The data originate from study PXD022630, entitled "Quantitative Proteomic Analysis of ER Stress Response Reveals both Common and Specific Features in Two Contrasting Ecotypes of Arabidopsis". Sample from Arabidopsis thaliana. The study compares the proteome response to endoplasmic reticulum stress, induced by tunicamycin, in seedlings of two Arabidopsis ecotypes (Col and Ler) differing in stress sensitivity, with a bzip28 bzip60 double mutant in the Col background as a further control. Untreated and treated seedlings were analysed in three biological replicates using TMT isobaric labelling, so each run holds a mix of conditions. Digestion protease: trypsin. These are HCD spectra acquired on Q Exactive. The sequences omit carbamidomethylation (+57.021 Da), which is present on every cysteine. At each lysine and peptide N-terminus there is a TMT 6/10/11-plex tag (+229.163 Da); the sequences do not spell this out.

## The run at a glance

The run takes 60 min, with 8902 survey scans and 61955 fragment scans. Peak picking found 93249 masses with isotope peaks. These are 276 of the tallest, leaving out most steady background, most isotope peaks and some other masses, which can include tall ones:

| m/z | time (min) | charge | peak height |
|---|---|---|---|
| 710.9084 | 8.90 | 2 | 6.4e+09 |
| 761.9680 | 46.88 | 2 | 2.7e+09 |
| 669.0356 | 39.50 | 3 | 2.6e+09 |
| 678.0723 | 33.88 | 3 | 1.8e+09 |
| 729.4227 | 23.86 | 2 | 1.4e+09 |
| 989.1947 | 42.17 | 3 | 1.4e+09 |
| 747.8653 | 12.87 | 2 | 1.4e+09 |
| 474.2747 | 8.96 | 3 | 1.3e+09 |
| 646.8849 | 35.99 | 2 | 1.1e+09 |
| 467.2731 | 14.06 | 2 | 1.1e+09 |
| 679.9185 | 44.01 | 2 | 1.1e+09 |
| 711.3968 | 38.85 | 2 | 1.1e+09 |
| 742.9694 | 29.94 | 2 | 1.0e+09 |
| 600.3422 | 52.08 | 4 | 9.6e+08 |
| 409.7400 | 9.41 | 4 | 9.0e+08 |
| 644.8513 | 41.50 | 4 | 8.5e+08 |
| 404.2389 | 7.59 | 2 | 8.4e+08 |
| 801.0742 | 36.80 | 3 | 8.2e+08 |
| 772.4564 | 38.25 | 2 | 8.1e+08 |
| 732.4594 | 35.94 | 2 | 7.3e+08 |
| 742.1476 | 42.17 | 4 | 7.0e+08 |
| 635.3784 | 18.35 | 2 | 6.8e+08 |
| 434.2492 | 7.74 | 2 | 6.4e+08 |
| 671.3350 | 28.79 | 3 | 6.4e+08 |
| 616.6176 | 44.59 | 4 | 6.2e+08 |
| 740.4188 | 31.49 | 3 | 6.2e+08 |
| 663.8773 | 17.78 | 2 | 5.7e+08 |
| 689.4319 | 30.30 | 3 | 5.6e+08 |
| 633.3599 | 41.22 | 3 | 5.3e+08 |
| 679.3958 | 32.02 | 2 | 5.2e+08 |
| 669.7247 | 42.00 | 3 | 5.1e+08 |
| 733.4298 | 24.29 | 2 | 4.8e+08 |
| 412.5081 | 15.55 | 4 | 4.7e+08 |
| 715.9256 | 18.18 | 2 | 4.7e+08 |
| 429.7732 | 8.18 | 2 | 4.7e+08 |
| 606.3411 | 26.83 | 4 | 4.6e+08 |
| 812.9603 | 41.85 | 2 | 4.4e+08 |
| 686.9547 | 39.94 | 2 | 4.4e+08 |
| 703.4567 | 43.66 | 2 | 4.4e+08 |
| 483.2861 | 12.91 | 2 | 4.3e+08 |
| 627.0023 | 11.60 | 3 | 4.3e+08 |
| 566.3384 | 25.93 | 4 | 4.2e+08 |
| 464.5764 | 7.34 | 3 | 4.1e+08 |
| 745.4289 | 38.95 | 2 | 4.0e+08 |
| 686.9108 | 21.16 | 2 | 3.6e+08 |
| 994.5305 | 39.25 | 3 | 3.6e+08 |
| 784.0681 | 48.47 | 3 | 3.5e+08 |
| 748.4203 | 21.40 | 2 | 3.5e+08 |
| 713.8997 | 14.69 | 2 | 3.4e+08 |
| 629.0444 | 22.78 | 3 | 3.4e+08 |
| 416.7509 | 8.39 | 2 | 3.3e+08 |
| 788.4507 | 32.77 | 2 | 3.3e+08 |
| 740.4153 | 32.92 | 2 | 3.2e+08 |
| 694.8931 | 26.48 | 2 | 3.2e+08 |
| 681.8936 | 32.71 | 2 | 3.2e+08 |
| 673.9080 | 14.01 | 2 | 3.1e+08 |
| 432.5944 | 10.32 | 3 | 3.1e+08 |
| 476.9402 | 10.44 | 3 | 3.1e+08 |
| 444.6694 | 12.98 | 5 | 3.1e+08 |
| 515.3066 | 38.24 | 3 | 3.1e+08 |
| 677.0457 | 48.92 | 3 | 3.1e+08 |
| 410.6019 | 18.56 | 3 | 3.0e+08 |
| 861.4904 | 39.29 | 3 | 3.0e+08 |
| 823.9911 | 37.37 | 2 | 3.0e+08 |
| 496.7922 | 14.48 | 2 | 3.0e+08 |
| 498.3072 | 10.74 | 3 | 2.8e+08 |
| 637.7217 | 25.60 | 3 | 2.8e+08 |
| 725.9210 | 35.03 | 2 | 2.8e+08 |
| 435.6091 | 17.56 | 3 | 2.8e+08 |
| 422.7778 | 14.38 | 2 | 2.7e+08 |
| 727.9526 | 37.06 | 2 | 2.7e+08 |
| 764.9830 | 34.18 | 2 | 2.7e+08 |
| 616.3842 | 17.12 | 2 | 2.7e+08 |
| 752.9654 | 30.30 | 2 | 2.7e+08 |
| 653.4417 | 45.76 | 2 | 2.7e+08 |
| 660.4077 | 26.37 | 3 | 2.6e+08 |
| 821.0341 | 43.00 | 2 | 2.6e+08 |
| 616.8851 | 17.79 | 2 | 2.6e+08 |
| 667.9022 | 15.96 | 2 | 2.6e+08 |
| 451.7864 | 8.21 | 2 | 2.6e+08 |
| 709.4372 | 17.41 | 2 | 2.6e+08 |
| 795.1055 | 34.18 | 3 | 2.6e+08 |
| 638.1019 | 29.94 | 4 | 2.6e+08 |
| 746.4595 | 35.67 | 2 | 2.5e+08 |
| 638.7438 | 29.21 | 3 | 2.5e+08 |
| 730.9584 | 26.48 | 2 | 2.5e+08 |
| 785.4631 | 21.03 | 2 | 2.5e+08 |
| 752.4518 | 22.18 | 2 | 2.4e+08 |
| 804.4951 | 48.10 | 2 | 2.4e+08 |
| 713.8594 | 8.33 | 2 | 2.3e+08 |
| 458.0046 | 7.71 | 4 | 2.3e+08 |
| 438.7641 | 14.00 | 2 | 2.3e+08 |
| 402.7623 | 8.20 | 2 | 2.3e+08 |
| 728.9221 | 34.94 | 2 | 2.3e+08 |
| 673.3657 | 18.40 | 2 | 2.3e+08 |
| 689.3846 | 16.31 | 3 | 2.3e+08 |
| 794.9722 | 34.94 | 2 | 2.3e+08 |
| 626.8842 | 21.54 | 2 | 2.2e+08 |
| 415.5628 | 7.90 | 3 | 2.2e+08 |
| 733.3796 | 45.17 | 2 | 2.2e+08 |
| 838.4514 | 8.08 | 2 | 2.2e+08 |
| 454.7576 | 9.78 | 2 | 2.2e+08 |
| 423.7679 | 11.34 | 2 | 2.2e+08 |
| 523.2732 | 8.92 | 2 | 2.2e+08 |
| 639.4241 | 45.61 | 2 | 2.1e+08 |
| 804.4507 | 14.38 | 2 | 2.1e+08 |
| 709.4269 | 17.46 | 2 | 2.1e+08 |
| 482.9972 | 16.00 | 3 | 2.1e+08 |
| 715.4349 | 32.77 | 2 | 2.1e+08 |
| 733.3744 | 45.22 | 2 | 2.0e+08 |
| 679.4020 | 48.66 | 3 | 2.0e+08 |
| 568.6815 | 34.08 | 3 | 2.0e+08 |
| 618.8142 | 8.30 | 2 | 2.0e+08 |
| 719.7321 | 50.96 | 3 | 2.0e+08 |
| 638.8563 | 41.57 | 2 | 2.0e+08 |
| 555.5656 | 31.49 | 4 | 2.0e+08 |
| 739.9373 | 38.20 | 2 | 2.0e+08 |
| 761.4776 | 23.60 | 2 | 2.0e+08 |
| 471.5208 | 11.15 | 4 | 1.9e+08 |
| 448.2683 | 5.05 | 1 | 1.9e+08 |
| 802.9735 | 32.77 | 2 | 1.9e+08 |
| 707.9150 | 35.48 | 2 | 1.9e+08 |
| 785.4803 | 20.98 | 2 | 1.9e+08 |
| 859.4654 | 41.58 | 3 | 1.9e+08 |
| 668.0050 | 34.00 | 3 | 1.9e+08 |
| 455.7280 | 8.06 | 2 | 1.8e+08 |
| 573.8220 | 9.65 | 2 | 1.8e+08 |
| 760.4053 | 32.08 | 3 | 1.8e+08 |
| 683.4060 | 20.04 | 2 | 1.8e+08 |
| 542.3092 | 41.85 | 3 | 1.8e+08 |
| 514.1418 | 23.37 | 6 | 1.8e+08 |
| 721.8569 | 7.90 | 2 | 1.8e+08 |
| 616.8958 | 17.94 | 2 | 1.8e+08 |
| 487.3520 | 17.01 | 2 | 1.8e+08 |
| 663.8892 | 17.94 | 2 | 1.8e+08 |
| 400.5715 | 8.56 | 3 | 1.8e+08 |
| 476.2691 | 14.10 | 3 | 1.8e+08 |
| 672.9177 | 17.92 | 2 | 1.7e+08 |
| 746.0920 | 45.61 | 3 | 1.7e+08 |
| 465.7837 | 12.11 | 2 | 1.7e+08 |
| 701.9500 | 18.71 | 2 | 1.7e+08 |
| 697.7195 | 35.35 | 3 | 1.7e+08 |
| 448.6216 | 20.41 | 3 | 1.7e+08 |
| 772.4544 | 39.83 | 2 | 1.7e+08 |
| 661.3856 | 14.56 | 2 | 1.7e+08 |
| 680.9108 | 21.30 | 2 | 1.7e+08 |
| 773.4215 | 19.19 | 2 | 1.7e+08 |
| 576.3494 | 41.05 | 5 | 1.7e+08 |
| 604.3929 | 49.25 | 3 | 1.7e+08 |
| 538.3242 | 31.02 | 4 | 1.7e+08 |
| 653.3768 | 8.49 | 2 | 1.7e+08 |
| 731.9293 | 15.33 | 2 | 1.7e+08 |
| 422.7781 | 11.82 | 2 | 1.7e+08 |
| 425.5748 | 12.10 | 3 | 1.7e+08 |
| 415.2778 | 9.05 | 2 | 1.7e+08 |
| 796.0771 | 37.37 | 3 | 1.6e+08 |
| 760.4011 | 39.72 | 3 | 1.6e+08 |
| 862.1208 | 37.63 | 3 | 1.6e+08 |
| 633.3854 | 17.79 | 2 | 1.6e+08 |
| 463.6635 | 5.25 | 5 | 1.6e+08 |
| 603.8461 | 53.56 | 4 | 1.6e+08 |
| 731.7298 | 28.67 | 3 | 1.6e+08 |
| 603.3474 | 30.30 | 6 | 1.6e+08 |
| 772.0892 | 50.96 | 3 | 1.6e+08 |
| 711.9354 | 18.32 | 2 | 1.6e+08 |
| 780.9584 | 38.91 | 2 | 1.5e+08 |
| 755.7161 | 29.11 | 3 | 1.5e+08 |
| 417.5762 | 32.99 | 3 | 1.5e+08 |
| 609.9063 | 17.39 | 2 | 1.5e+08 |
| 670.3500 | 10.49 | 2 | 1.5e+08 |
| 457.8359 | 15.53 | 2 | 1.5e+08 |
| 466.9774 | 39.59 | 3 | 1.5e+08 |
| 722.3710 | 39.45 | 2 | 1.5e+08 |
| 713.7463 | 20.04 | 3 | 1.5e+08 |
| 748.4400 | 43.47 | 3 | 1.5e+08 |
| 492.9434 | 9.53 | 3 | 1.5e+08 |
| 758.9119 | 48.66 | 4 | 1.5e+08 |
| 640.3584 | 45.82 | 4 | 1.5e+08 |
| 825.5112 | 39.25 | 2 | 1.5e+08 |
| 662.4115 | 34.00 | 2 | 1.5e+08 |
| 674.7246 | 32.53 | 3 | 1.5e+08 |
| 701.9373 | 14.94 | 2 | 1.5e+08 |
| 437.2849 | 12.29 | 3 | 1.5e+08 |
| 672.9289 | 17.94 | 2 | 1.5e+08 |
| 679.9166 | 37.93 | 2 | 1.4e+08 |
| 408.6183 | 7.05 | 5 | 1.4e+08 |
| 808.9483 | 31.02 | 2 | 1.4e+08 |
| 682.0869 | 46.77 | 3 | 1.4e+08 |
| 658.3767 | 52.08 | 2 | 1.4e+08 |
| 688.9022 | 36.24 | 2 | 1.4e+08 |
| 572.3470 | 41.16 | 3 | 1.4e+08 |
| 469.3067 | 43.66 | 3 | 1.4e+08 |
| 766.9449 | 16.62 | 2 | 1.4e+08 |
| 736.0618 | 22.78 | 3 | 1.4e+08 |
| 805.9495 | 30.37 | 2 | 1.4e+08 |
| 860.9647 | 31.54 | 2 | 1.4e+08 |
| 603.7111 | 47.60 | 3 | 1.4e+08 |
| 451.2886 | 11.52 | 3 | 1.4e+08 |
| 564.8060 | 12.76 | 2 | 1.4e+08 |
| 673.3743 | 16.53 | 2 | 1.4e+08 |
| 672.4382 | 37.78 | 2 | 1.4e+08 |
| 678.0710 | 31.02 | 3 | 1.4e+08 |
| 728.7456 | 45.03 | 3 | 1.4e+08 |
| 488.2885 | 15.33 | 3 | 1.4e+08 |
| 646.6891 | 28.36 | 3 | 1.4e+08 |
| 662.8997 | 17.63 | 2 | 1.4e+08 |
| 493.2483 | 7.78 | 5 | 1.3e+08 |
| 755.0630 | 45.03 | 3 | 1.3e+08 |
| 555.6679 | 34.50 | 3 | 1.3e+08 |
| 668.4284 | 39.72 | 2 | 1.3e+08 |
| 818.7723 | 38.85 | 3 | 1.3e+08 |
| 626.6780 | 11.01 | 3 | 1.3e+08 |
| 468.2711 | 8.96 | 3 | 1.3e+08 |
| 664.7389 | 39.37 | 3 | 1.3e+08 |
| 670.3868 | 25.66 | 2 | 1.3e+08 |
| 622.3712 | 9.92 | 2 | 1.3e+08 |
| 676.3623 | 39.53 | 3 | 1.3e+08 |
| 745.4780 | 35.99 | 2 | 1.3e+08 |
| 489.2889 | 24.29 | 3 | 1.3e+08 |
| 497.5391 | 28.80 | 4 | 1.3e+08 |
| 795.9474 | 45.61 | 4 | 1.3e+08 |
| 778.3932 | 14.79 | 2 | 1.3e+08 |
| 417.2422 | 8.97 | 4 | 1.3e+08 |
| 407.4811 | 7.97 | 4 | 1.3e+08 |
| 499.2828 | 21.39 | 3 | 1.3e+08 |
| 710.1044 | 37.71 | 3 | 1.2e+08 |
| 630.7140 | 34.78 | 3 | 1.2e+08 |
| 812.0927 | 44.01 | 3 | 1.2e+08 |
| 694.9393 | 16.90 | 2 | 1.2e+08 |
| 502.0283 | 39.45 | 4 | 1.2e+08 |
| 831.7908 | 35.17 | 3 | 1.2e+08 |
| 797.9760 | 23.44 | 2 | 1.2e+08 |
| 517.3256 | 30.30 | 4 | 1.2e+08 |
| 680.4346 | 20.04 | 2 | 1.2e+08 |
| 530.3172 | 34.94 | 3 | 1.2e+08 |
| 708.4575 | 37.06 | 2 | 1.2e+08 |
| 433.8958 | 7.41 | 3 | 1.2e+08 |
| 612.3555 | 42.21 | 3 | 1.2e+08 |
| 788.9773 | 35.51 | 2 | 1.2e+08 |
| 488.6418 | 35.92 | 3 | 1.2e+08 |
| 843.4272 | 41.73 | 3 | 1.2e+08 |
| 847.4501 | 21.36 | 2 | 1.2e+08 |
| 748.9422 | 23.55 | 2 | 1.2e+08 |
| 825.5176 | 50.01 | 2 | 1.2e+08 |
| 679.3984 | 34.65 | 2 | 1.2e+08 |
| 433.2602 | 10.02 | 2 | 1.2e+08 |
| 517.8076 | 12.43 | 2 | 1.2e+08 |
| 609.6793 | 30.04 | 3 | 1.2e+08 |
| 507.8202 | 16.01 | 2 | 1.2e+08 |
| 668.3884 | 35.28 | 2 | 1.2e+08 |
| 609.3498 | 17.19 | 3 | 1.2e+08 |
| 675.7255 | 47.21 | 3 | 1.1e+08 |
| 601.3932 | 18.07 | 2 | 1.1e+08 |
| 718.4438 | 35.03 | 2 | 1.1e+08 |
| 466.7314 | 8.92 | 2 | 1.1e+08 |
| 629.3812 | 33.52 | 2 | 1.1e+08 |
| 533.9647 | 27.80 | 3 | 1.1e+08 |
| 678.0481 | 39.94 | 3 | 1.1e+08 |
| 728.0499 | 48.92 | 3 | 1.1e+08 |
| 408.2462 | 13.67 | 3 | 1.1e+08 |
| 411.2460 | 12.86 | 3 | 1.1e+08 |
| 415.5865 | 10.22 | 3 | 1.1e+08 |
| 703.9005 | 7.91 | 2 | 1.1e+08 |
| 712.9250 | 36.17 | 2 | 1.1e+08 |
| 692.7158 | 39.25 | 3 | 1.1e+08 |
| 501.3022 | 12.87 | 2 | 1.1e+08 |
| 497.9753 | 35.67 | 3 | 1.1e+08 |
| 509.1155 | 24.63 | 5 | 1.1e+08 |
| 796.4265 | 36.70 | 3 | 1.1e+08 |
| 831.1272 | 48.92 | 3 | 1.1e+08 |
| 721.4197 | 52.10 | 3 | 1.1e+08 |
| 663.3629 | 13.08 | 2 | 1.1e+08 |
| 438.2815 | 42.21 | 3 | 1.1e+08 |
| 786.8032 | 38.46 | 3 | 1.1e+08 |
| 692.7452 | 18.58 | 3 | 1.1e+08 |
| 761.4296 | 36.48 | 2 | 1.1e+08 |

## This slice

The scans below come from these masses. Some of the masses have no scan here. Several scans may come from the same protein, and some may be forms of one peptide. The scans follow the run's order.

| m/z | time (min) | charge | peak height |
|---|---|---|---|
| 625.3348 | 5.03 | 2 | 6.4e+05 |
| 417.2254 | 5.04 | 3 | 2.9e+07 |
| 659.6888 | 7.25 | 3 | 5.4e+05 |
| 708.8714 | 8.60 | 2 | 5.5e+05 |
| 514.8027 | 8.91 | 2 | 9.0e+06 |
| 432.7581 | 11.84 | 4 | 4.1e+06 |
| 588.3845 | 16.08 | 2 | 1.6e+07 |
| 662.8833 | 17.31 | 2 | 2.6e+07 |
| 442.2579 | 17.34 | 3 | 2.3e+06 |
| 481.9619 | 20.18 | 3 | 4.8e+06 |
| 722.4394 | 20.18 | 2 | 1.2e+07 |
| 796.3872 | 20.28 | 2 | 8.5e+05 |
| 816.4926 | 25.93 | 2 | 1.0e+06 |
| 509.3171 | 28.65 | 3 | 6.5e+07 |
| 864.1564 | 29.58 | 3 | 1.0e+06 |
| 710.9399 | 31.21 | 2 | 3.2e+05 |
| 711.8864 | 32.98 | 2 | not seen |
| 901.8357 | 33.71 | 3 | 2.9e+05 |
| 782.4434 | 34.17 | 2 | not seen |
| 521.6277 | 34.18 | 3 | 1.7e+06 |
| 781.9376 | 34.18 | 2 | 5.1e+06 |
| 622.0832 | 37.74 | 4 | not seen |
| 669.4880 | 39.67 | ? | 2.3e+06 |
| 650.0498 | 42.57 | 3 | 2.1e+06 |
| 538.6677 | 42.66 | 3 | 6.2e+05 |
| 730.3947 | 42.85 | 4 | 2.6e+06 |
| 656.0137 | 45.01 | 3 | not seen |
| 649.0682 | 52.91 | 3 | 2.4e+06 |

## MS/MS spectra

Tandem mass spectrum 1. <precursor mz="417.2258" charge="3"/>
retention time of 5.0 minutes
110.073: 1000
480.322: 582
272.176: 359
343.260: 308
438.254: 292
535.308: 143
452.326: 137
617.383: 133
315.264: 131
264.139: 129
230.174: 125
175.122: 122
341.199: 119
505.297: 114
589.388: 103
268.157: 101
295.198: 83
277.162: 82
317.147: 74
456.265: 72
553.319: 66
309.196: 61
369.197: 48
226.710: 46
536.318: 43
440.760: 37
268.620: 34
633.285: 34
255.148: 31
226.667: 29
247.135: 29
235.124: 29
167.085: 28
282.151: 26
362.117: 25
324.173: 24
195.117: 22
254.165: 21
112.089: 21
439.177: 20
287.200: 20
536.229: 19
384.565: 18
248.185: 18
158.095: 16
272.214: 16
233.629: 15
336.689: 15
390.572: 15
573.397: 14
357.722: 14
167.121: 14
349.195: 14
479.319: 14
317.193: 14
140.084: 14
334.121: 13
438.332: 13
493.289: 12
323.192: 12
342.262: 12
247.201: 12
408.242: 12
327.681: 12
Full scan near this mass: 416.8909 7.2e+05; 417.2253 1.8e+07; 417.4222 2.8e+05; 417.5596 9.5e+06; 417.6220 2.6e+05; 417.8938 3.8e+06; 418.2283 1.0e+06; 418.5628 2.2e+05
Interpreted peaks: 110.073 [Imm-H] | 112.089 [Imm-R-NH3] | 158.095 [y1-NH3+] | 175.122 [y1+] | 230.174 [intact tag] | 254.165 [y2-H2O+] | 255.148 [y2-NH3+] | 272.176 [y2+] | 309.196 [b3++] | 315.264 [a1+] | 317.147 [y5++] | 343.260 [b1+] | 362.117 [int(SCN)] | 369.197 [y3-NH3+] | 452.326 [a2+] | 480.322 [b2+] | 589.388 [a3+] | 617.383 [b3+] | 633.285 [y5+]
Rank 1: LHHSCNPR
ID confidence: 0.98
Other possibilities: nothing close
From: hypothetical protein (AT9943_LOCUS21626, A0A7G2FL77)

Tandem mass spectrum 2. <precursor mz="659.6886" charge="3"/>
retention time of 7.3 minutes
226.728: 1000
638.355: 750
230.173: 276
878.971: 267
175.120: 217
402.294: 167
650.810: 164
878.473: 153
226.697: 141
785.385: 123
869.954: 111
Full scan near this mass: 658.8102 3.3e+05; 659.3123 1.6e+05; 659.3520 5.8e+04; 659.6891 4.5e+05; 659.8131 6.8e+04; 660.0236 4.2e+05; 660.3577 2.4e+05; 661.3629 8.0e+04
Interpreted peaks: none
Rank 1: none found

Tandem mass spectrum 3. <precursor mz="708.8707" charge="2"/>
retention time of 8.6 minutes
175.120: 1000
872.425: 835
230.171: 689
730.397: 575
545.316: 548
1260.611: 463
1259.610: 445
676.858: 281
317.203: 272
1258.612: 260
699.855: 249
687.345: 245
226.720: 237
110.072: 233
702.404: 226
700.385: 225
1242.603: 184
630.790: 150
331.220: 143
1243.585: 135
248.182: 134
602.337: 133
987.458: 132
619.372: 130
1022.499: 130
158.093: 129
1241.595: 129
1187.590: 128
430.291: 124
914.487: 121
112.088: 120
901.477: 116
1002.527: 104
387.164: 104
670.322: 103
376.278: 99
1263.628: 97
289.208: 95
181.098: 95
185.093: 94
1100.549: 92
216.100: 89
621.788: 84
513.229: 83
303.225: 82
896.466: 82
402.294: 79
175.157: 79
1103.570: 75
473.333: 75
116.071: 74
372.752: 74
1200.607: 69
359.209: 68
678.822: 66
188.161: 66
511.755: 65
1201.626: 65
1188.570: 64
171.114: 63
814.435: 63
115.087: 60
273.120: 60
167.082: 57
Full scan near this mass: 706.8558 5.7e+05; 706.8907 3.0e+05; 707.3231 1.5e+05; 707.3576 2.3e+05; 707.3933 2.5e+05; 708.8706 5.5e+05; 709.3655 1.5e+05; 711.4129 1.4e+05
Interpreted peaks: 112.088 [Imm-R-NH3] | 158.093 [y1-NH3+] | 167.082 [int(PS-H2O)] | 175.120 [y1+] | 185.093 [int(PS)] | 230.171 [intact tag] | 273.120 [y2-NH3+] | 289.208 [a1+] | 317.203 [b1+] | 387.164 [y3-NH3+] | 402.294 [a2+] | 430.291 [b2+] | 513.229 [int(PSVND)] | 545.316 [b3+] | 602.337 [b4+] | 670.322 [y6-NH3+] | 687.345 [y6+] | 702.404 [a5+] | 730.397 [b5+] | 872.425 [y8+] | 896.466 [b7-H2O+] | 914.487 [b7+] | 987.458 [y9+]
Rank 1: SIDGQPSVNDR
ID confidence: 0.99
Other possibilities: nothing close
From: Peroxisomal ATPase PEX1 (PEX1, Q9FNP1)

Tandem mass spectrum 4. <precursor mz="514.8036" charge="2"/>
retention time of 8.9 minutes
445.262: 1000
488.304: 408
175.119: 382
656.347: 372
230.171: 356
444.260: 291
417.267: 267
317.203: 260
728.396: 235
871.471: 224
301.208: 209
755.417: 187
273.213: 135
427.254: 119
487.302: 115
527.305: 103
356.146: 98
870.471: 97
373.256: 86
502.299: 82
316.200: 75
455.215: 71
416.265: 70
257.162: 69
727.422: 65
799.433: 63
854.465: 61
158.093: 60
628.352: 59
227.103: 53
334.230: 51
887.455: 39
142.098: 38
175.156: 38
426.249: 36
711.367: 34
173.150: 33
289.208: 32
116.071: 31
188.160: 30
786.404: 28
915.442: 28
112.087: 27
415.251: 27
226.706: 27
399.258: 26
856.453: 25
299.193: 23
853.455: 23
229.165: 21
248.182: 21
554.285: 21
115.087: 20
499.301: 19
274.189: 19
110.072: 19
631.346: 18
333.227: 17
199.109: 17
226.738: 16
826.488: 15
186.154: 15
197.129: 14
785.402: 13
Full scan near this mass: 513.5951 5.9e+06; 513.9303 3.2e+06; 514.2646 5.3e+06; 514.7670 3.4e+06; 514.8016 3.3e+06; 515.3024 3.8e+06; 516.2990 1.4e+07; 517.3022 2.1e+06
Interpreted peaks: 112.087 [Imm-R-NH3] | 158.093 [y1-NH3+] | 175.119 [y1+] | 230.171 [intact tag] | 257.162 [y2-NH3+] | 273.213 [a1+] | 274.189 [y2+] | 301.208 [b1+] | 356.146 [int(PEE)] | 373.256 [y3+] | 455.215 [int(PEEV)] | 502.299 [y4+] | 527.305 [b3+] | 554.285 [int(PEEVV)] | 628.352 [a4+] | 631.346 [y5+] | 656.347 [b4+] | 711.367 [y6-NH3+] | 727.422 [a5+] | 728.396 [y6+] | 755.417 [b5+]
Rank 1: APEEVVR
ID confidence: 0.99
Other possibilities: nothing close
From: Valyl-tRNA synthetase (AT9943_LOCUS19329, A0A7G2F850)

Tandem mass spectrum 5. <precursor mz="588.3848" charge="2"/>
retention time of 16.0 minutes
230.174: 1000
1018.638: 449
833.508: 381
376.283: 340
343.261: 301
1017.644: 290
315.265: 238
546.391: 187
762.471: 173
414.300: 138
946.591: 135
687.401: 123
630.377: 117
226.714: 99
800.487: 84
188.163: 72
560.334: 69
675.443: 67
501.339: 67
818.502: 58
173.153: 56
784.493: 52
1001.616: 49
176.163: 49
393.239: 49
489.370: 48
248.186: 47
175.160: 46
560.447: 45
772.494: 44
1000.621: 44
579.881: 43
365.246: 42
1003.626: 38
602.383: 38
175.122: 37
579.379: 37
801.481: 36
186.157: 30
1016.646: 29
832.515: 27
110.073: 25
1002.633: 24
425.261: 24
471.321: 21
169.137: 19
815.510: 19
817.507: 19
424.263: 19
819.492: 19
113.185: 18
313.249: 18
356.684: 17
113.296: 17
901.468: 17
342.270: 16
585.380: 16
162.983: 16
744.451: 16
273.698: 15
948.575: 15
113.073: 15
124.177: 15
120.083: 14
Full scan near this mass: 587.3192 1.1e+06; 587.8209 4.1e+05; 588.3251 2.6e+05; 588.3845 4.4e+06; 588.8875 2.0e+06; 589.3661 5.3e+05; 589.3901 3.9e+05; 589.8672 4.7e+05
Interpreted peaks: 230.174 [intact tag] | 315.265 [a1+] | 343.261 [b1+] | 376.283 [y1+] | 414.300 [b2+] | 489.370 [y2+] | 501.339 [b3+] | 546.391 [y3+] | 579.379 [parent-H2O++] | 579.881 [parent-H2O++ M+1] | 602.383 [a4+] | 630.377 [b4+] | 675.443 [y4+] | 687.401 [b5+] | 762.471 [y5+] | 772.494 [a6+] | 800.487 [b6+] | 801.481 [b6+ M+1] | 833.508 [y6+]
Rank 1: LASEGIK
ID confidence: 0.55
Other possibilities: IASEGLK (prob. 0.40)
From: Valyl-tRNA synthetase (AT9943_LOCUS19329, A0A7G2F850) (or a close relative)

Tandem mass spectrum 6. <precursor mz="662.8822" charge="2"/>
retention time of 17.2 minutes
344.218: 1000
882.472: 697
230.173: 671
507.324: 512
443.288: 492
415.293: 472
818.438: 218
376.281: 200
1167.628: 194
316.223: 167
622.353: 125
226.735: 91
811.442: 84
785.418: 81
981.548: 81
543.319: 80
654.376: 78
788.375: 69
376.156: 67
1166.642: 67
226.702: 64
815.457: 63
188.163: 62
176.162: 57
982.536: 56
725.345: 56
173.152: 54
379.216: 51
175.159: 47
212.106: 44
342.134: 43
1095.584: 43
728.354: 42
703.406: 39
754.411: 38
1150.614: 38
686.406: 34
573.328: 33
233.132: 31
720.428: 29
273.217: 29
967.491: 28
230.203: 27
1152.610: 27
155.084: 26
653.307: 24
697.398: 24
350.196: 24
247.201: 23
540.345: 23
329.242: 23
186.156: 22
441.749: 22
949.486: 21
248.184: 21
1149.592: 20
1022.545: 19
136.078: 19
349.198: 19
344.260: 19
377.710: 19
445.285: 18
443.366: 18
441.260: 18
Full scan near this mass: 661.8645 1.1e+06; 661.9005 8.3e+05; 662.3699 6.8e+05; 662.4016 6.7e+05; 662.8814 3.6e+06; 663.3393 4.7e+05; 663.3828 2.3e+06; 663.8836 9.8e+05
Interpreted peaks: 136.078 [Imm-Y] | 230.173 [intact tag] | 316.223 [a1+] | 344.218 [b1+] | 376.156 [int(PYD)] | 376.281 [y1+] | 415.293 [a2+] | 443.288 [b2+] | 507.324 [y2+] | 540.345 [b3+] | 622.353 [y3+] | 703.406 [b4+] | 785.418 [y4+] | 818.438 [b5+] | 882.472 [y5+] | 949.486 [b6+] | 981.548 [y6+] | 982.536 [y6+ M+1]
Rank 1: NVPYDMK
ID confidence: 0.99
Other possibilities: nothing close
From: Valyl-tRNA synthetase (AT9943_LOCUS19329, A0A7G2F850)

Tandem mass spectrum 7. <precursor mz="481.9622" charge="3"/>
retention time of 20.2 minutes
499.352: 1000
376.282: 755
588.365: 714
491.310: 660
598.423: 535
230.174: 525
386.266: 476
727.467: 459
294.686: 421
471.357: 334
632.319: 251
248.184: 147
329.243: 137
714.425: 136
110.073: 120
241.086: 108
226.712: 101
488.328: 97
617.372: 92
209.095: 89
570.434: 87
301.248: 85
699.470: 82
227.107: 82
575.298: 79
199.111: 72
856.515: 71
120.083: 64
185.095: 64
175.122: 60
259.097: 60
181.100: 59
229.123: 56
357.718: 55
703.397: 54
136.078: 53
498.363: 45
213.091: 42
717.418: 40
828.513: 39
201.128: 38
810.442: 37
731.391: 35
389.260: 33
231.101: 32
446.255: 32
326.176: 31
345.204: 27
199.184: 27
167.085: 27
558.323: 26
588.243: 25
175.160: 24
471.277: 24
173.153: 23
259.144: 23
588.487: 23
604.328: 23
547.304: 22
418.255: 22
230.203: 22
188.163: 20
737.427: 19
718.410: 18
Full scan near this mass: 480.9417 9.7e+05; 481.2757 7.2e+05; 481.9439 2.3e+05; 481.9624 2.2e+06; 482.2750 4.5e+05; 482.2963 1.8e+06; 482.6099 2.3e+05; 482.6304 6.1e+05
Interpreted peaks: 185.095 [int(PD-CO)] | 199.111 [int(EP-CO)] | 201.128 [int(VE-CO)] | 209.095 [int(EP-H2O)] | 213.091 [int(PD)] | 227.107 [int(EP)] | 229.123 [int(VE)] | 230.174 [intact tag] | 231.101 [int(EE-CO)] | 241.086 [int(EE-H2O)] | 259.097 [int(EE)] | 294.686 [y3++] | 301.248 [a1+] | 329.243 [b1+] | 376.282 [y1+] | 386.266 [b2+] | 471.357 [a3+] | 491.310 [y2+] | 499.352 [b3+] | 558.323 [y8++] | 570.434 [a4+] | 588.365 [y3+] | 598.423 [b4+] | 699.470 [a5+] | 727.467 [b5+] | 828.513 [a6+] | 856.515 [b6+]
Rank 1: VGIVEEPDK
ID confidence: 0.99
Other possibilities: nothing close
From: Bifunctional monothiol glutaredoxin-S16, chloroplastic (GRXS16, Q8H7F6)

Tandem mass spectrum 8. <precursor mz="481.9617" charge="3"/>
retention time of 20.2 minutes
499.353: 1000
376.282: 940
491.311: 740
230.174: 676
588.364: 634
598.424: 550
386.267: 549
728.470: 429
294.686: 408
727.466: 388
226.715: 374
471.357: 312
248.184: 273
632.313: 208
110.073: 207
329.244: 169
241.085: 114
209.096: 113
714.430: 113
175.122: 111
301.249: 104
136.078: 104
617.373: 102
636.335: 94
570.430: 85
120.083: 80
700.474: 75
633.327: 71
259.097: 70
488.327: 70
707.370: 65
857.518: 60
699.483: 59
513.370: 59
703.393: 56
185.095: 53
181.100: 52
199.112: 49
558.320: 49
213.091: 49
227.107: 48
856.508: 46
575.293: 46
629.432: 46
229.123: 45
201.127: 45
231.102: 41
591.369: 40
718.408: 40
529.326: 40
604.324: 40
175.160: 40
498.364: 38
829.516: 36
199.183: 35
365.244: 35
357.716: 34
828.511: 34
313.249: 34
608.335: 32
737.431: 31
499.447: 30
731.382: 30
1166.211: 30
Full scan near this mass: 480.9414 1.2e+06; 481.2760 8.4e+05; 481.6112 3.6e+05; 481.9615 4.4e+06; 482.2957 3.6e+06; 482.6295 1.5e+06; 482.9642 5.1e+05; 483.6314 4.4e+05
The same precursor as scan 7 and at about the same time. The peaks in common include that scan's b4+, b5+, b6+, y1+, y2+, y3+, y3++ and y8++.
Interpreted peaks: 185.095 [int(PD-CO)] | 199.112 [int(EP-CO)] | 201.127 [int(VE-CO)] | 209.096 [int(EP-H2O)] | 213.091 [int(PD)] | 227.107 [int(EP)] | 229.123 [int(VE)] | 230.174 [intact tag] | 231.102 [int(EE-CO)] | 241.085 [int(EE-H2O)] | 259.097 [int(EE)] | 294.686 [y3++] | 301.249 [a1+] | 329.244 [b1+] | 376.282 [y1+] | 386.267 [b2+] | 471.357 [a3+] | 491.311 [y2+] | 499.353 [b3+] | 558.320 [y8++] | 570.430 [a4+] | 588.364 [y3+] | 598.424 [b4+] | 727.466 [b5+] | 828.511 [a6+] | 829.516 [a6+ M+1] | 856.508 [b6+]
Rank 1: VGIVEEPDK
ID confidence: 0.99
Other possibilities: nothing close
From: Bifunctional monothiol glutaredoxin-S16, chloroplastic (GRXS16, Q8H7F6)

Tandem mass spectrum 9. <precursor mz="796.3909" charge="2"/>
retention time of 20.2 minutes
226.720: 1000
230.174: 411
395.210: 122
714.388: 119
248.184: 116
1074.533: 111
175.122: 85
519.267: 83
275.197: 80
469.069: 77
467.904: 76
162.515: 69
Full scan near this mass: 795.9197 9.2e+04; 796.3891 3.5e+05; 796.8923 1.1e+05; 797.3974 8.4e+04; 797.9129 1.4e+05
Interpreted peaks: none
Rank 1: not identified

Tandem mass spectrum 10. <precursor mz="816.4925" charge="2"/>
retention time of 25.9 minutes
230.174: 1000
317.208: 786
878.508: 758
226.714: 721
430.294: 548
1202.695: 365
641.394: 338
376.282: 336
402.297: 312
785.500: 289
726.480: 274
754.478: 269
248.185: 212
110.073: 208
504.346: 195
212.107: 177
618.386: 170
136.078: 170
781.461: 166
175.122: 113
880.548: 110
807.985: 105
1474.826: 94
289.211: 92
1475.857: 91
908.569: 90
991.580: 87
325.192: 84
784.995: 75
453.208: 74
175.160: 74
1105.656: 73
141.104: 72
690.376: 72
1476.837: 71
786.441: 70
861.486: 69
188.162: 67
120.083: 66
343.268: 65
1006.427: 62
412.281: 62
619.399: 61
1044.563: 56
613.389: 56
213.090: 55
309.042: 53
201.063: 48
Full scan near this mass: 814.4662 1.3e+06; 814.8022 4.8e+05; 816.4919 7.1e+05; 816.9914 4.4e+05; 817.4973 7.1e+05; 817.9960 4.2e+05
Interpreted peaks: 136.078 [Imm-Y] | 212.107 [int(PN)] | 230.174 [intact tag] | 289.211 [a1+] | 317.208 [b1+] | 325.192 [int(LPN)] | 376.282 [y1+] | 402.297 [a2+] | 412.281 [b2-H2O+] | 430.294 [b2+] | 504.346 [y2+] | 613.389 [a4+] | 618.386 [y3+] | 619.399 [y3+ M+1] | 641.394 [b4+] | 726.480 [a5+] | 754.478 [b5+] | 781.461 [y4+] | 807.985 [parent-NH3++] | 861.486 [y5-NH3+] | 878.508 [y5+] | 1202.695 [y8+]
Rank 1: SLPNLPYNQK
ID confidence: 0.99
Other possibilities: nothing close
From: Zinc-finger homeodomain protein 4 (ZHD4, Q9M9S0)

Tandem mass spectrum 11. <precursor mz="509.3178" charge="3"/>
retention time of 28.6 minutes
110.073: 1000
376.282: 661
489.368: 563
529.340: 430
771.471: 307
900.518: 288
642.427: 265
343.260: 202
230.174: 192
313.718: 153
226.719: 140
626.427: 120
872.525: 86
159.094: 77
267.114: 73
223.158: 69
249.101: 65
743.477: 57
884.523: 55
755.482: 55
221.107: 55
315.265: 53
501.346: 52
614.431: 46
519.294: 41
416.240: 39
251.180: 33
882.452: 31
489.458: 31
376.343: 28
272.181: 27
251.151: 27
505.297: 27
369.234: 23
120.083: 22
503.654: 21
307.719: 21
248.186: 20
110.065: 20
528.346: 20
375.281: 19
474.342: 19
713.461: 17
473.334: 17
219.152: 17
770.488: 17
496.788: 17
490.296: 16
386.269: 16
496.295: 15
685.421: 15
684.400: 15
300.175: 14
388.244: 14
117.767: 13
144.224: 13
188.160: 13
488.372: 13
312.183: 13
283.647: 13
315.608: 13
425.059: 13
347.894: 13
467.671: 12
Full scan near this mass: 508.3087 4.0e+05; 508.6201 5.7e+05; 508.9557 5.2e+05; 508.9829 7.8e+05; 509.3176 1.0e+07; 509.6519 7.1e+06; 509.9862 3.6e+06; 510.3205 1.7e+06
Interpreted peaks: 110.073 [Imm-H] | 159.094 [Imm-W] | 223.158 [int(HI-CO)] | 230.174 [intact tag] | 249.101 [int(EH-H2O)] | 251.151 [int(HI)] | 267.114 [int(EH)] | 272.181 [int(WI-CO)] | 300.175 [int(WI)] | 313.718 [y3++] | 315.265 [a1+] | 343.260 [b1+] | 369.234 [y4-H2O++] | 376.282 [y1+] | 489.368 [y2+] | 490.296 [y6-H2O++] | 501.346 [a2+] | 519.294 [b6++] | 529.340 [b2+] | 614.431 [a3+] | 626.427 [y3+] | 642.427 [b3+] | 743.477 [a4+] | 771.471 [b4+] | 872.525 [a5+] | 884.523 [y5+] | 900.518 [b5+]
Rank 1: LWIEEHIK
ID confidence: 0.99
Other possibilities: nothing close
From: Bifunctional monothiol glutaredoxin-S16, chloroplastic (GRXS16, Q8H7F6)

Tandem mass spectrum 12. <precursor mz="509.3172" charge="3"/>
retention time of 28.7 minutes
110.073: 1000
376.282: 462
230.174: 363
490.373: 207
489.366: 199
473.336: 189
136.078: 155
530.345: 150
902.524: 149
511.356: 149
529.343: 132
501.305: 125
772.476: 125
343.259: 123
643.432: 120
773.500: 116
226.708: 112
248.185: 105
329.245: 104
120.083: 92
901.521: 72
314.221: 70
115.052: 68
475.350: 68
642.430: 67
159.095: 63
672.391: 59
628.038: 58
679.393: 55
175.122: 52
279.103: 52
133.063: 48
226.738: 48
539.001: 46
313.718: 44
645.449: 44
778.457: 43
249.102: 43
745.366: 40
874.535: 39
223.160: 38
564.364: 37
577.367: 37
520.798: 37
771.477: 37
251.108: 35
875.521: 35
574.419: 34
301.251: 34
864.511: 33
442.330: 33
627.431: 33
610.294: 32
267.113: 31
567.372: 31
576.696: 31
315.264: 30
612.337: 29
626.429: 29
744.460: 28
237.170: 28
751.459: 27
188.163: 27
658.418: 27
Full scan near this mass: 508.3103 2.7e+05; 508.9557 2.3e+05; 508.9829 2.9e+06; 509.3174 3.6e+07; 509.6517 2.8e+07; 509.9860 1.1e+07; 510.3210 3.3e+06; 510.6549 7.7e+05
Same precursor as scan 11 and at about the same time. Recurring here: that scan's b1+, b2+, b3+, b4+, y1+, y2+, y3+ and y3++.
Interpreted peaks: 110.073 [Imm-H] | 159.095 [Imm-W] | 230.174 [intact tag] | 313.718 [y3++] | 315.264 [a1+] | 343.259 [b1+] | 376.282 [y1+] | 489.366 [y2+] | 529.343 [b2+] | 626.429 [y3+] | 642.430 [b3+] | 771.477 [b4+]
Rank 1: LWIEEHIK
ID confidence: 0.99
Other possibilities: nothing close
From: Bifunctional monothiol glutaredoxin-S16, chloroplastic (GRXS16, Q8H7F6)

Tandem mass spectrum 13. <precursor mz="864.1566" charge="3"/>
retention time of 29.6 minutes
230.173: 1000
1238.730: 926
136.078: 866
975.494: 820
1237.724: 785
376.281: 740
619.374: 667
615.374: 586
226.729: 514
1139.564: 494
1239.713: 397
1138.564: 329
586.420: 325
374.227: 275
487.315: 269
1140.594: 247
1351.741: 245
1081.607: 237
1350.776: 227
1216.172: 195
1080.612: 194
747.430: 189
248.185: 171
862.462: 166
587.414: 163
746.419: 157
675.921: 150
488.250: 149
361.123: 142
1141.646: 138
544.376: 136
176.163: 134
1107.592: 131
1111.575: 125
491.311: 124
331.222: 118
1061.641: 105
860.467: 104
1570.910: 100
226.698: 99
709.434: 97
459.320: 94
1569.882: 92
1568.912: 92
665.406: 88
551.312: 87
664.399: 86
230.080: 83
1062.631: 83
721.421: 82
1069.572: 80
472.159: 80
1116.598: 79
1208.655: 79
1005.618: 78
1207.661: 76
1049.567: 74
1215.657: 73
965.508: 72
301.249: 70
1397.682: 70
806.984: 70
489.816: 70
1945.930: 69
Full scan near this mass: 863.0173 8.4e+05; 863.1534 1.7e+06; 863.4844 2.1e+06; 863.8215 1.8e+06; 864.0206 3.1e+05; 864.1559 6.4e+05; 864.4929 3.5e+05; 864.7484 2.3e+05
Interpreted peaks: 136.078 [Imm-Y] | 230.080 [int(ND)] | 230.173 [intact tag] | 361.123 [int(MND)] | 374.227 [b2+] | 376.281 [y1+] | 459.320 [a3+] | 487.315 [b3+] | 491.311 [y2+] | 615.374 [b4+] | 619.374 [y6++] | 675.921 [y7++] | 746.419 [b5+] | 747.430 [int(PYKE)] | 806.984 [y9++] | 860.467 [b6+] | 862.462 [int(PYKED)] | 975.494 [b7+] | 1107.592 [y14++] | 1138.564 [b8+] | 1139.564 [b8+ M+1] | 1237.724 [y6+] | 1238.730 [y6+ M+1] | 1239.713 [y6+ M+2]
Rank 1: GSIQMNDYVIPYKEDK via the M+3 peak
ID confidence: 0.99
Other possibilities: nothing close
From: Uncharacterized protein (C24_LOCUS5509, A0A5S9WTI5)

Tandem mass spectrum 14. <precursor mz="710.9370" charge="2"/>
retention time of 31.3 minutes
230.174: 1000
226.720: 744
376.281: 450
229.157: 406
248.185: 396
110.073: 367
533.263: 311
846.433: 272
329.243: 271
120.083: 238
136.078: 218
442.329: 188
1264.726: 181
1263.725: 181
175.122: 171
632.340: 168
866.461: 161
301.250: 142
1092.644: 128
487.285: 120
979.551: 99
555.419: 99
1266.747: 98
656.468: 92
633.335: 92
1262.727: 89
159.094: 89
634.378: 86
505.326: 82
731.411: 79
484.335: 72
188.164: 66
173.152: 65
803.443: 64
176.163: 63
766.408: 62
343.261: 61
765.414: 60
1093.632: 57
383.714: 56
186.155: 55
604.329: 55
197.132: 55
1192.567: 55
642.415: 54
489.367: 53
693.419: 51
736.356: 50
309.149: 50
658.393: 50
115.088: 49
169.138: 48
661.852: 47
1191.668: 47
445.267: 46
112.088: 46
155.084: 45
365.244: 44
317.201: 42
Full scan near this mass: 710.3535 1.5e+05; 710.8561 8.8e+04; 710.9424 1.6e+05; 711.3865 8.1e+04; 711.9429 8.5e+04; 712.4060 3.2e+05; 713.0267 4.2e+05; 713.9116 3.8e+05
Interpreted peaks: 230.174 [intact tag] | 301.250 [a1+] | 329.243 [b1+] | 376.281 [y1+] | 442.329 [b2+] | 505.326 [y2+] | 555.419 [b3+] | 634.378 [y3+] | 656.468 [b4+] | 765.414 [y4+] | 866.461 [y5+] | 979.551 [y6+] | 1092.644 [y7+] | 1093.632 [y7+ M+1]
Rank 1: VLLTMEEK
ID confidence: 0.99
Other possibilities: nothing close
From: Valyl-tRNA synthetase (AT9943_LOCUS19329, A0A7G2F850)

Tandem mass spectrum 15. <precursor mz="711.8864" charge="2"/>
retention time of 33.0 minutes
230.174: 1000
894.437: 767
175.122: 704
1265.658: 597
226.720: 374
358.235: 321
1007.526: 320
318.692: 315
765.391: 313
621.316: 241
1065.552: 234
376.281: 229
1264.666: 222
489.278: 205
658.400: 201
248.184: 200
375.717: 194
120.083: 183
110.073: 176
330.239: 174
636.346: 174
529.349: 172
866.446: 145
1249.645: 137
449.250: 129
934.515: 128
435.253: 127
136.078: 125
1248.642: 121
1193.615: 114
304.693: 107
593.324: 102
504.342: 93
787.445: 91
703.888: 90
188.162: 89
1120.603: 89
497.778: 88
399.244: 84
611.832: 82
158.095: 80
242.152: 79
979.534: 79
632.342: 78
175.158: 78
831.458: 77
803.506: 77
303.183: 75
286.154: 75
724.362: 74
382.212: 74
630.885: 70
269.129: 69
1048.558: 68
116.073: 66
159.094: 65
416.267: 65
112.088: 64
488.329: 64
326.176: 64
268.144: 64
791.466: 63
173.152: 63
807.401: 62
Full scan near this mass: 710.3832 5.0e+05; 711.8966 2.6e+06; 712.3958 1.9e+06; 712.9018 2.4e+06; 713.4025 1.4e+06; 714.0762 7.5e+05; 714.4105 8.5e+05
Interpreted peaks: 112.088 [Imm-R-NH3] | 120.083 [Imm-F] | 158.095 [y1-NH3+] | 175.122 [y1+] | 230.174 [intact tag] | 242.152 [int(LQ)] | 286.154 [y2-NH3+] | 303.183 [y2+] | 330.239 [a1+] | 358.235 [b1+] | 399.244 [y3-NH3+] | 416.267 [y3+] | 489.278 [b2+] | 529.349 [y4+] | 636.346 [b3+] | 658.400 [y5+] | 765.391 [b4+] | 787.445 [y6+] | 866.446 [a5+] | 894.437 [b5+] | 934.515 [y7+] | 979.534 [a6+] | 1007.526 [b6+] | 1065.552 [y8+] | 1120.603 [b7+]
Rank 1: QMFEEILQR
ID confidence: 0.90
Other possibilities: nothing close
From: protein SLOW GREEN 1, chloroplastic (SG1, Q9LS48)
Probably co-isolated: FEDWIQK, 2+, precursor 712.42. Ions: 376.281 [y1+] | 504.342 [y2+] | 621.316 [b3+] | 803.506 [y4+] | 807.401 [b4+] | 1048.558 [b6+]

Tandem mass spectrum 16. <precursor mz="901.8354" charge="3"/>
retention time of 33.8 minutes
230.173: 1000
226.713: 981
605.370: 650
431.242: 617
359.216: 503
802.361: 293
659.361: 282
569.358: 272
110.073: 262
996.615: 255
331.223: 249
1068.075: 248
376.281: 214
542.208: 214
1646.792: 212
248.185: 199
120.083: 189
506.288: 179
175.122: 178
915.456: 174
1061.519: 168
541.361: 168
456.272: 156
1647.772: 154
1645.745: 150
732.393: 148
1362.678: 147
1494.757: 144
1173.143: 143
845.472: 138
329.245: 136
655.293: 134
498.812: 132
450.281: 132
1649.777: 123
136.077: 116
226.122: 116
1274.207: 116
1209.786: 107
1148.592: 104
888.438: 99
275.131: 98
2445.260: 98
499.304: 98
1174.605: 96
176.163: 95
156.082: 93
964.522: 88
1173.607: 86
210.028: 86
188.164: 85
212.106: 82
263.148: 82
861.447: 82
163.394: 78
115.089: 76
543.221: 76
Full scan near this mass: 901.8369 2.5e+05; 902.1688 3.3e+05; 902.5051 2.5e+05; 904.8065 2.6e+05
Interpreted peaks: 120.083 [Imm-F] | 136.077 [Imm-Y] | 230.173 [intact tag] | 331.223 [a1+] | 359.216 [b1+] | 376.281 [y1+] | 450.281 [y6++] | 456.272 [b2+] | 498.812 [y7++] | 541.361 [a3+] | 569.358 [b3+] | 605.370 [y9++] | 996.615 [y7+] | 1068.075 [y16++] | 1173.143 [y18++] | 1494.757 [b10+]
Rank 1: EPIPQFYFQN(deam)GRPPPSEIK
ID confidence: 0.75
Other possibilities: nothing close
From: Serine/threonine protein phosphatase 2A regulatory subunit B''beta (B''BETA, Q5QIT3) (or a close relative), if the peptide is right

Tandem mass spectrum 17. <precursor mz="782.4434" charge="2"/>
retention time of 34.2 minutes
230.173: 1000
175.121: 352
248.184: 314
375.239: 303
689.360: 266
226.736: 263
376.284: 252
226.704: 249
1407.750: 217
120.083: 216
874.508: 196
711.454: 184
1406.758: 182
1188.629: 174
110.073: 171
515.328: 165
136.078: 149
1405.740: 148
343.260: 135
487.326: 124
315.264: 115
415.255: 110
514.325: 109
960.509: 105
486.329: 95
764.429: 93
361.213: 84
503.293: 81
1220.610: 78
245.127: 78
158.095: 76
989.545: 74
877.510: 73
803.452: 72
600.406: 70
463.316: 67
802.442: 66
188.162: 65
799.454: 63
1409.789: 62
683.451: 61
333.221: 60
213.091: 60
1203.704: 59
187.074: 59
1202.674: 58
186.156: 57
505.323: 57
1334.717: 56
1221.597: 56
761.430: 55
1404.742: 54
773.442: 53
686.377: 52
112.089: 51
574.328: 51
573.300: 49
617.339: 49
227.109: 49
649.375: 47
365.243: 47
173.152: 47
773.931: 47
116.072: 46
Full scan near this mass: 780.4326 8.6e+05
Interpreted peaks: 112.089 [Imm-R-NH3] | 158.095 [y1-NH3+] | 175.121 [y1+] | 230.173 [intact tag] | 245.127 [y2-NH3+] | 315.264 [a1+] | 343.260 [b1+] | 375.239 [y3+] | 503.293 [b2+] | 574.328 [b3+] | 689.360 [b4+] | 761.430 [y7+] | 802.442 [b5+] | 803.452 [b5+ M+1] | 874.508 [y8+] | 960.509 [b7+] | 989.545 [y9+] | 1188.629 [b9+] | 1220.610 [y11+] | 1221.597 [y11+ M+1]
Rank 1: LCADLTGLDLSR via the M+1 peak
ID confidence: 0.99
Other possibilities: nothing close
From: hypothetical protein (AT9943_LOCUS21626, A0A7G2FL77)

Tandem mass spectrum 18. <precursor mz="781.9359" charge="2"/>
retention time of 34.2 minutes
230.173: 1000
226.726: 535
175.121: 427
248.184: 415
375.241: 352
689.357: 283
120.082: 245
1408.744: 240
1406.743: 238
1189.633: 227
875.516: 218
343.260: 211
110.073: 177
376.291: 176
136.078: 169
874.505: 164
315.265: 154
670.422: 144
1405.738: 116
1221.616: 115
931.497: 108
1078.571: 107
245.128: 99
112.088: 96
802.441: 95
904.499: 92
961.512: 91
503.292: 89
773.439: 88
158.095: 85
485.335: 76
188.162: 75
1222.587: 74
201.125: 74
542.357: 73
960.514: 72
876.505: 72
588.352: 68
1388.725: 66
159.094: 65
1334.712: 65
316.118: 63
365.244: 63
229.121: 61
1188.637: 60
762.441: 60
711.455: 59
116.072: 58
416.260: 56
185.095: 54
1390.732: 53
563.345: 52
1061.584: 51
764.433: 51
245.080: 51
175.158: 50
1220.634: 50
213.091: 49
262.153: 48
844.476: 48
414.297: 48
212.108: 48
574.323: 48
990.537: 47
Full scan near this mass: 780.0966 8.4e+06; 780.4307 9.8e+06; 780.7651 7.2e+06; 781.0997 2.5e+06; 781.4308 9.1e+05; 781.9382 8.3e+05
Interpreted peaks: 112.088 [Imm-R-NH3] | 158.095 [y1-NH3+] | 175.121 [y1+] | 230.173 [intact tag] | 245.128 [y2-NH3+] | 262.153 [y2+] | 315.265 [a1+] | 343.260 [b1+] | 375.241 [y3+] | 503.292 [b2+] | 574.323 [b3+] | 689.357 [b4+] | 802.441 [b5+] | 874.505 [y8+] | 960.514 [b7+] | 1188.637 [b9+] | 1388.725 [b11+]
Rank 1: LCADLTGLDLSR
ID confidence: 0.99
Other possibilities: nothing close
From: hypothetical protein (AT9943_LOCUS21626, A0A7G2FL77)

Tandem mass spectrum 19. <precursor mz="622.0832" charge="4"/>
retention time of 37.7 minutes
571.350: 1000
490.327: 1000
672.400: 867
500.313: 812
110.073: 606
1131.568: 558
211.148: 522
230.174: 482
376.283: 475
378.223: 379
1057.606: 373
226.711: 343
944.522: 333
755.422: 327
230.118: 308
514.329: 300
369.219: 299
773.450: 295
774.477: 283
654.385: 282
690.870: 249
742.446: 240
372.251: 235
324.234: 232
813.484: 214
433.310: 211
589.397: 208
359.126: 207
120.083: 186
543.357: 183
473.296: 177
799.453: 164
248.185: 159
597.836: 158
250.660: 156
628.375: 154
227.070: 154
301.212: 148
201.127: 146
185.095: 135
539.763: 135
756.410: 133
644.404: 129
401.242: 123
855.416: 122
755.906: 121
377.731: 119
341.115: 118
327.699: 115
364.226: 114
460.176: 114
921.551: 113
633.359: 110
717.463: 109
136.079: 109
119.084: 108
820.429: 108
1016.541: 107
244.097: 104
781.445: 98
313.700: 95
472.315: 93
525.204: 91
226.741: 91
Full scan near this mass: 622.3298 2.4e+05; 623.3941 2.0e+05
Interpreted peaks: 110.073 [Imm-H] | 230.174 [intact tag] | 376.283 [y1+] | 401.242 [b2+] | 472.315 [y2-H2O+] | 473.296 [y2-NH3+] | 490.327 [y2+] | 514.329 [b3+] | 597.836 [b9++] | 633.359 [b10++] | 690.870 [b11++] | 742.446 [b5+] | 813.484 [b6+] | 944.522 [b7+] | 1057.606 [b8+]
Rank 1: GNLIDAMLHADEEEDINK
ID confidence: 0.99
Other possibilities: nothing close
From: Serine/threonine protein phosphatase 2A regulatory subunit B''beta (B''BETA, Q5QIT3) (or a close relative)

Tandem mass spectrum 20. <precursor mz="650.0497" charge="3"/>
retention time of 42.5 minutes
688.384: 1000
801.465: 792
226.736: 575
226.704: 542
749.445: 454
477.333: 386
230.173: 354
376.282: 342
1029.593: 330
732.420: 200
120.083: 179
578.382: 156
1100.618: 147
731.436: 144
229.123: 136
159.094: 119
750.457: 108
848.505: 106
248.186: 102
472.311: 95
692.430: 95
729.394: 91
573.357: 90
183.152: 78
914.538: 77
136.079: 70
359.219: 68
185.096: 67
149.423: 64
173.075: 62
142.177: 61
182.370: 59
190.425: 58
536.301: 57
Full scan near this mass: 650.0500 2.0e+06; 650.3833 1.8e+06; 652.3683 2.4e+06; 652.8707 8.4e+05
Interpreted peaks: 229.123 [int(DL)] | 230.173 [intact tag] | 359.219 [b1+] | 376.282 [y1+] | 472.311 [b2+] | 477.333 [y2+] | 573.357 [b3+] | 578.382 [y3+] | 688.384 [b4+] | 692.430 [y4+] | 731.436 [y5-H2O+] | 732.420 [y5-NH3+] | 749.445 [y5+] | 750.457 [y5+ M+1] | 801.465 [b5+] | 848.505 [y6+] | 914.538 [b6+] | 1029.593 [b7+] | 1100.618 [b8+]
Rank 1: EITDLLDAVGNTTK
ID confidence: 0.99
Other possibilities: nothing close
From: Pyrophosphate-energized membrane proton pump 2 (AVPL1, Q56ZN6)

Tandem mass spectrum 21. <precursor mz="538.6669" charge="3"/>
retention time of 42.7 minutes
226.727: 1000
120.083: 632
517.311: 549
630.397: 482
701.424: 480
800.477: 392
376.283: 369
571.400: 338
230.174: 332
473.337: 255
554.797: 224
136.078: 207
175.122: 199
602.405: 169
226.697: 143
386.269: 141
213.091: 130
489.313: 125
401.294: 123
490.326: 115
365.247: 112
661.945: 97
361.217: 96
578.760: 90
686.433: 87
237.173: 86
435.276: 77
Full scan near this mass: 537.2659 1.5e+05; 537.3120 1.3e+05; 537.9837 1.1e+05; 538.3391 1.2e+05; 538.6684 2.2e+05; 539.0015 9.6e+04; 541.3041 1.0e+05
Interpreted peaks: 175.122 [y1+] | 230.174 [intact tag] | 386.269 [b2+] | 401.294 [y3+] | 489.313 [a3+] | 517.311 [b3+] | 571.400 [y5+] | 602.405 [a4+] | 630.397 [b4+] | 686.433 [y6+] | 800.477 [y7+]
Rank 1: VGMIAINDGILLR
ID confidence: 0.99
Other possibilities: nothing close
From: Farnesyl pyrophosphate synthase 2 (FPS2, Q43315)

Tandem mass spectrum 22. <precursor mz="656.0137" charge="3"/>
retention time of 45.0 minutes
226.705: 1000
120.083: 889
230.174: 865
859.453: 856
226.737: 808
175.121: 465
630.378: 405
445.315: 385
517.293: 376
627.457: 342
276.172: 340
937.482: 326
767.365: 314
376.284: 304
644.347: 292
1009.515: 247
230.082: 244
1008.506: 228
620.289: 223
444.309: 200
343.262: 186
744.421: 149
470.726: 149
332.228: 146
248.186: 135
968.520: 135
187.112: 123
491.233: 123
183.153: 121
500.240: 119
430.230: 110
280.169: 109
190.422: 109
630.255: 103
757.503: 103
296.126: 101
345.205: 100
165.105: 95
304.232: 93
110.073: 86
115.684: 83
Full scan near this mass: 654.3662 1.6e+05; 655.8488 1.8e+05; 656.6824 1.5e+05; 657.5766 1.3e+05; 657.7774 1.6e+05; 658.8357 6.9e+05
Interpreted peaks: 120.083 [Imm-F] | 175.121 [y1+] | 230.174 [intact tag] | 345.205 [b1+] | 517.293 [b3+] | 620.289 [y5+] | 630.378 [b4+] | 744.421 [b5+] | 767.365 [y6+] | 859.453 [b6+] | 937.482 [y8+] | 1008.506 [y9+] | 1009.515 [y9+ M+1]
Rank 1: DATLNDVAGLFCGLDR
ID confidence: 0.99
Other possibilities: nothing close
From: Valyl-tRNA synthetase (AT9943_LOCUS19329, A0A7G2F850)

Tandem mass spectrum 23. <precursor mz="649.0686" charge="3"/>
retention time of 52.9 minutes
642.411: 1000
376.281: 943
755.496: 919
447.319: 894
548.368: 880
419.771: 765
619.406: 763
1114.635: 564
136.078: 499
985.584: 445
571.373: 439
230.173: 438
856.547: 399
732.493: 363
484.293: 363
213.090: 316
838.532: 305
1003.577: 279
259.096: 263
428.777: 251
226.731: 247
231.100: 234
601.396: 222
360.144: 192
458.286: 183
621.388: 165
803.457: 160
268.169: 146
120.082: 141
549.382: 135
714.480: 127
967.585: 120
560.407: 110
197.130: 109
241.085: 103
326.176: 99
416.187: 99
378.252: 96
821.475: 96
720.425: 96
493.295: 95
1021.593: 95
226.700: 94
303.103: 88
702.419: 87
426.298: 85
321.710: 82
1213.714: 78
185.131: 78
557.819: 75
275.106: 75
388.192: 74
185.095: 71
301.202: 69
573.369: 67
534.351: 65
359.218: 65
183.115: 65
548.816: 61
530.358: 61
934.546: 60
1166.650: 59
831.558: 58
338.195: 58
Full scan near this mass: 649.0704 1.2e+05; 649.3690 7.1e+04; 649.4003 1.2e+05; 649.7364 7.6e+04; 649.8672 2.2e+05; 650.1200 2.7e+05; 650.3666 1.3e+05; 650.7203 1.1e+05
Interpreted peaks: 185.131 [int(IA)] | 213.090 [int(TE-H2O)] | 230.173 [intact tag] | 231.100 [int(TE)] | 241.085 [int(EE-H2O)] | 259.096 [int(EE)] | 301.202 [y4-H2O++] | 359.218 [b1+] | 360.144 [int(TEE)] | 376.281 [y1+] | 447.319 [y2+] | 458.286 [b2+] | 530.358 [y3-H2O+] | 548.368 [y3+] | 571.373 [b3+] | 601.396 [y4-H2O+] | 619.406 [y4+] | 642.411 [b4+] | 714.480 [y5-H2O+] | 732.493 [y5+] | 755.496 [b5+] | 831.558 [y6+] | 838.532 [b6-H2O+] | 856.547 [b6+] | 967.585 [b7-H2O+] | 985.584 [b7+] | 1114.635 [b8+] | 1213.714 [b9+]
Rank 1: EVIALTEEVLATAK
ID confidence: 0.99
Other possibilities: nothing close
From: Uncharacterized protein At2g02570 (At2g02570, O64719)

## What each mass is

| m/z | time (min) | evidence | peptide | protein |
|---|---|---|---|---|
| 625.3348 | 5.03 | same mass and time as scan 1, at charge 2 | LHHSCNPR | hypothetical protein (A0A7G2FL77) |
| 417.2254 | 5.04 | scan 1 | LHHSCNPR | hypothetical protein (A0A7G2FL77) |
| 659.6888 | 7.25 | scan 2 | unknown | - |
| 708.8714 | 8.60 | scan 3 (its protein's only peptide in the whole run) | SIDGQPSVNDR | PEX1 (rests on one peptide) |
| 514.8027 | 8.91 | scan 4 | APEEVVR | Valyl-tRNA synthetase (A0A7G2F850) |
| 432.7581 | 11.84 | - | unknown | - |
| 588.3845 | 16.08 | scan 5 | LASEGIK (I or L uncertain) | Valyl-tRNA synthetase (A0A7G2F850) (or a close relative) |
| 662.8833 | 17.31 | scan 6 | NVPYDMK | Valyl-tRNA synthetase (A0A7G2F850) |
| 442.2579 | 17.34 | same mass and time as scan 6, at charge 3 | NVPYDMK | Valyl-tRNA synthetase (A0A7G2F850) |
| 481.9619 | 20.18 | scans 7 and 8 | VGIVEEPDK | GRXS16 |
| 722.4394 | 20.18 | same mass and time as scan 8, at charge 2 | VGIVEEPDK | GRXS16 |
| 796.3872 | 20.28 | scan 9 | unknown | - |
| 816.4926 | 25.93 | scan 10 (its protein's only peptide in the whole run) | SLPNLPYNQK | ZHD4 (rests on one peptide) |
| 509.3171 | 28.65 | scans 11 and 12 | LWIEEHIK | GRXS16 |
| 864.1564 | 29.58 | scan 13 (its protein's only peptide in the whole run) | GSIQMNDYVIPYKEDK via the M+3 peak | Uncharacterized protein (A0A5S9WTI5) (rests on one peptide) |
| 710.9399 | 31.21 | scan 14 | VLLTMEEK | Valyl-tRNA synthetase (A0A7G2F850) |
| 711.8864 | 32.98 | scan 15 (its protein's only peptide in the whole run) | QMFEEILQR | SG1 (rests on one peptide) |
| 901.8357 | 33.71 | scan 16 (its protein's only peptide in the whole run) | EPIPQFYFQN(deam)GRPPPSEIK (uncertain) | B''BETA (or a close relative), if the peptide is right (rests on one peptide) |
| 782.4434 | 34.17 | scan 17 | LCADLTGLDLSR via the M+1 peak | hypothetical protein (A0A7G2FL77) |
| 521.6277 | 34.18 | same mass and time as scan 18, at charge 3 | LCADLTGLDLSR | hypothetical protein (A0A7G2FL77) |
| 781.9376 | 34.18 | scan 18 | LCADLTGLDLSR | hypothetical protein (A0A7G2FL77) |
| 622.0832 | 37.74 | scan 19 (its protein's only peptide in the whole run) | GNLIDAMLHADEEEDINK | B''BETA (or a close relative) (rests on one peptide) |
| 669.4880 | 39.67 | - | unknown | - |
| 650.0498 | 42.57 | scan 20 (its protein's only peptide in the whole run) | EITDLLDAVGNTTK | AVPL1 (rests on one peptide) |
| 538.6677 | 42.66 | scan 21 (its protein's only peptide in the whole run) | VGMIAINDGILLR | FPS2 (rests on one peptide) |
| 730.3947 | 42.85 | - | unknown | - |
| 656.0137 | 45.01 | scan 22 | DATLNDVAGLFCGLDR | Valyl-tRNA synthetase (A0A7G2F850) |
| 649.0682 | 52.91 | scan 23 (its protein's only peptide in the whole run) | EVIALTEEVLATAK | Uncharacterized protein At2g02570 (O64719) (rests on one peptide) |

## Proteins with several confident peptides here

- Scans 1, 17 and 18: 2 peptides of hypothetical protein (AT9943_LOCUS21626, A0A7G2FL77). These scans cover residues 98-109 and 417-424 of its 1024 residues.
- Scans 4, 5, 6, 14 and 22: 5 peptides of Valyl-tRNA synthetase (AT9943_LOCUS19329, A0A7G2F850). These scans cover residues 587-601, 948-954, 1152-1167 and 1723-1729 of its 2462 residues. 1 of the peptides could also come from a close relative.
- Scans 7, 8, 11 and 12: 2 peptides of Bifunctional monothiol glutaredoxin-S16, chloroplastic (GRXS16, Q8H7F6). These scans cover residues 128-136 and 145-152 of its 293 residues.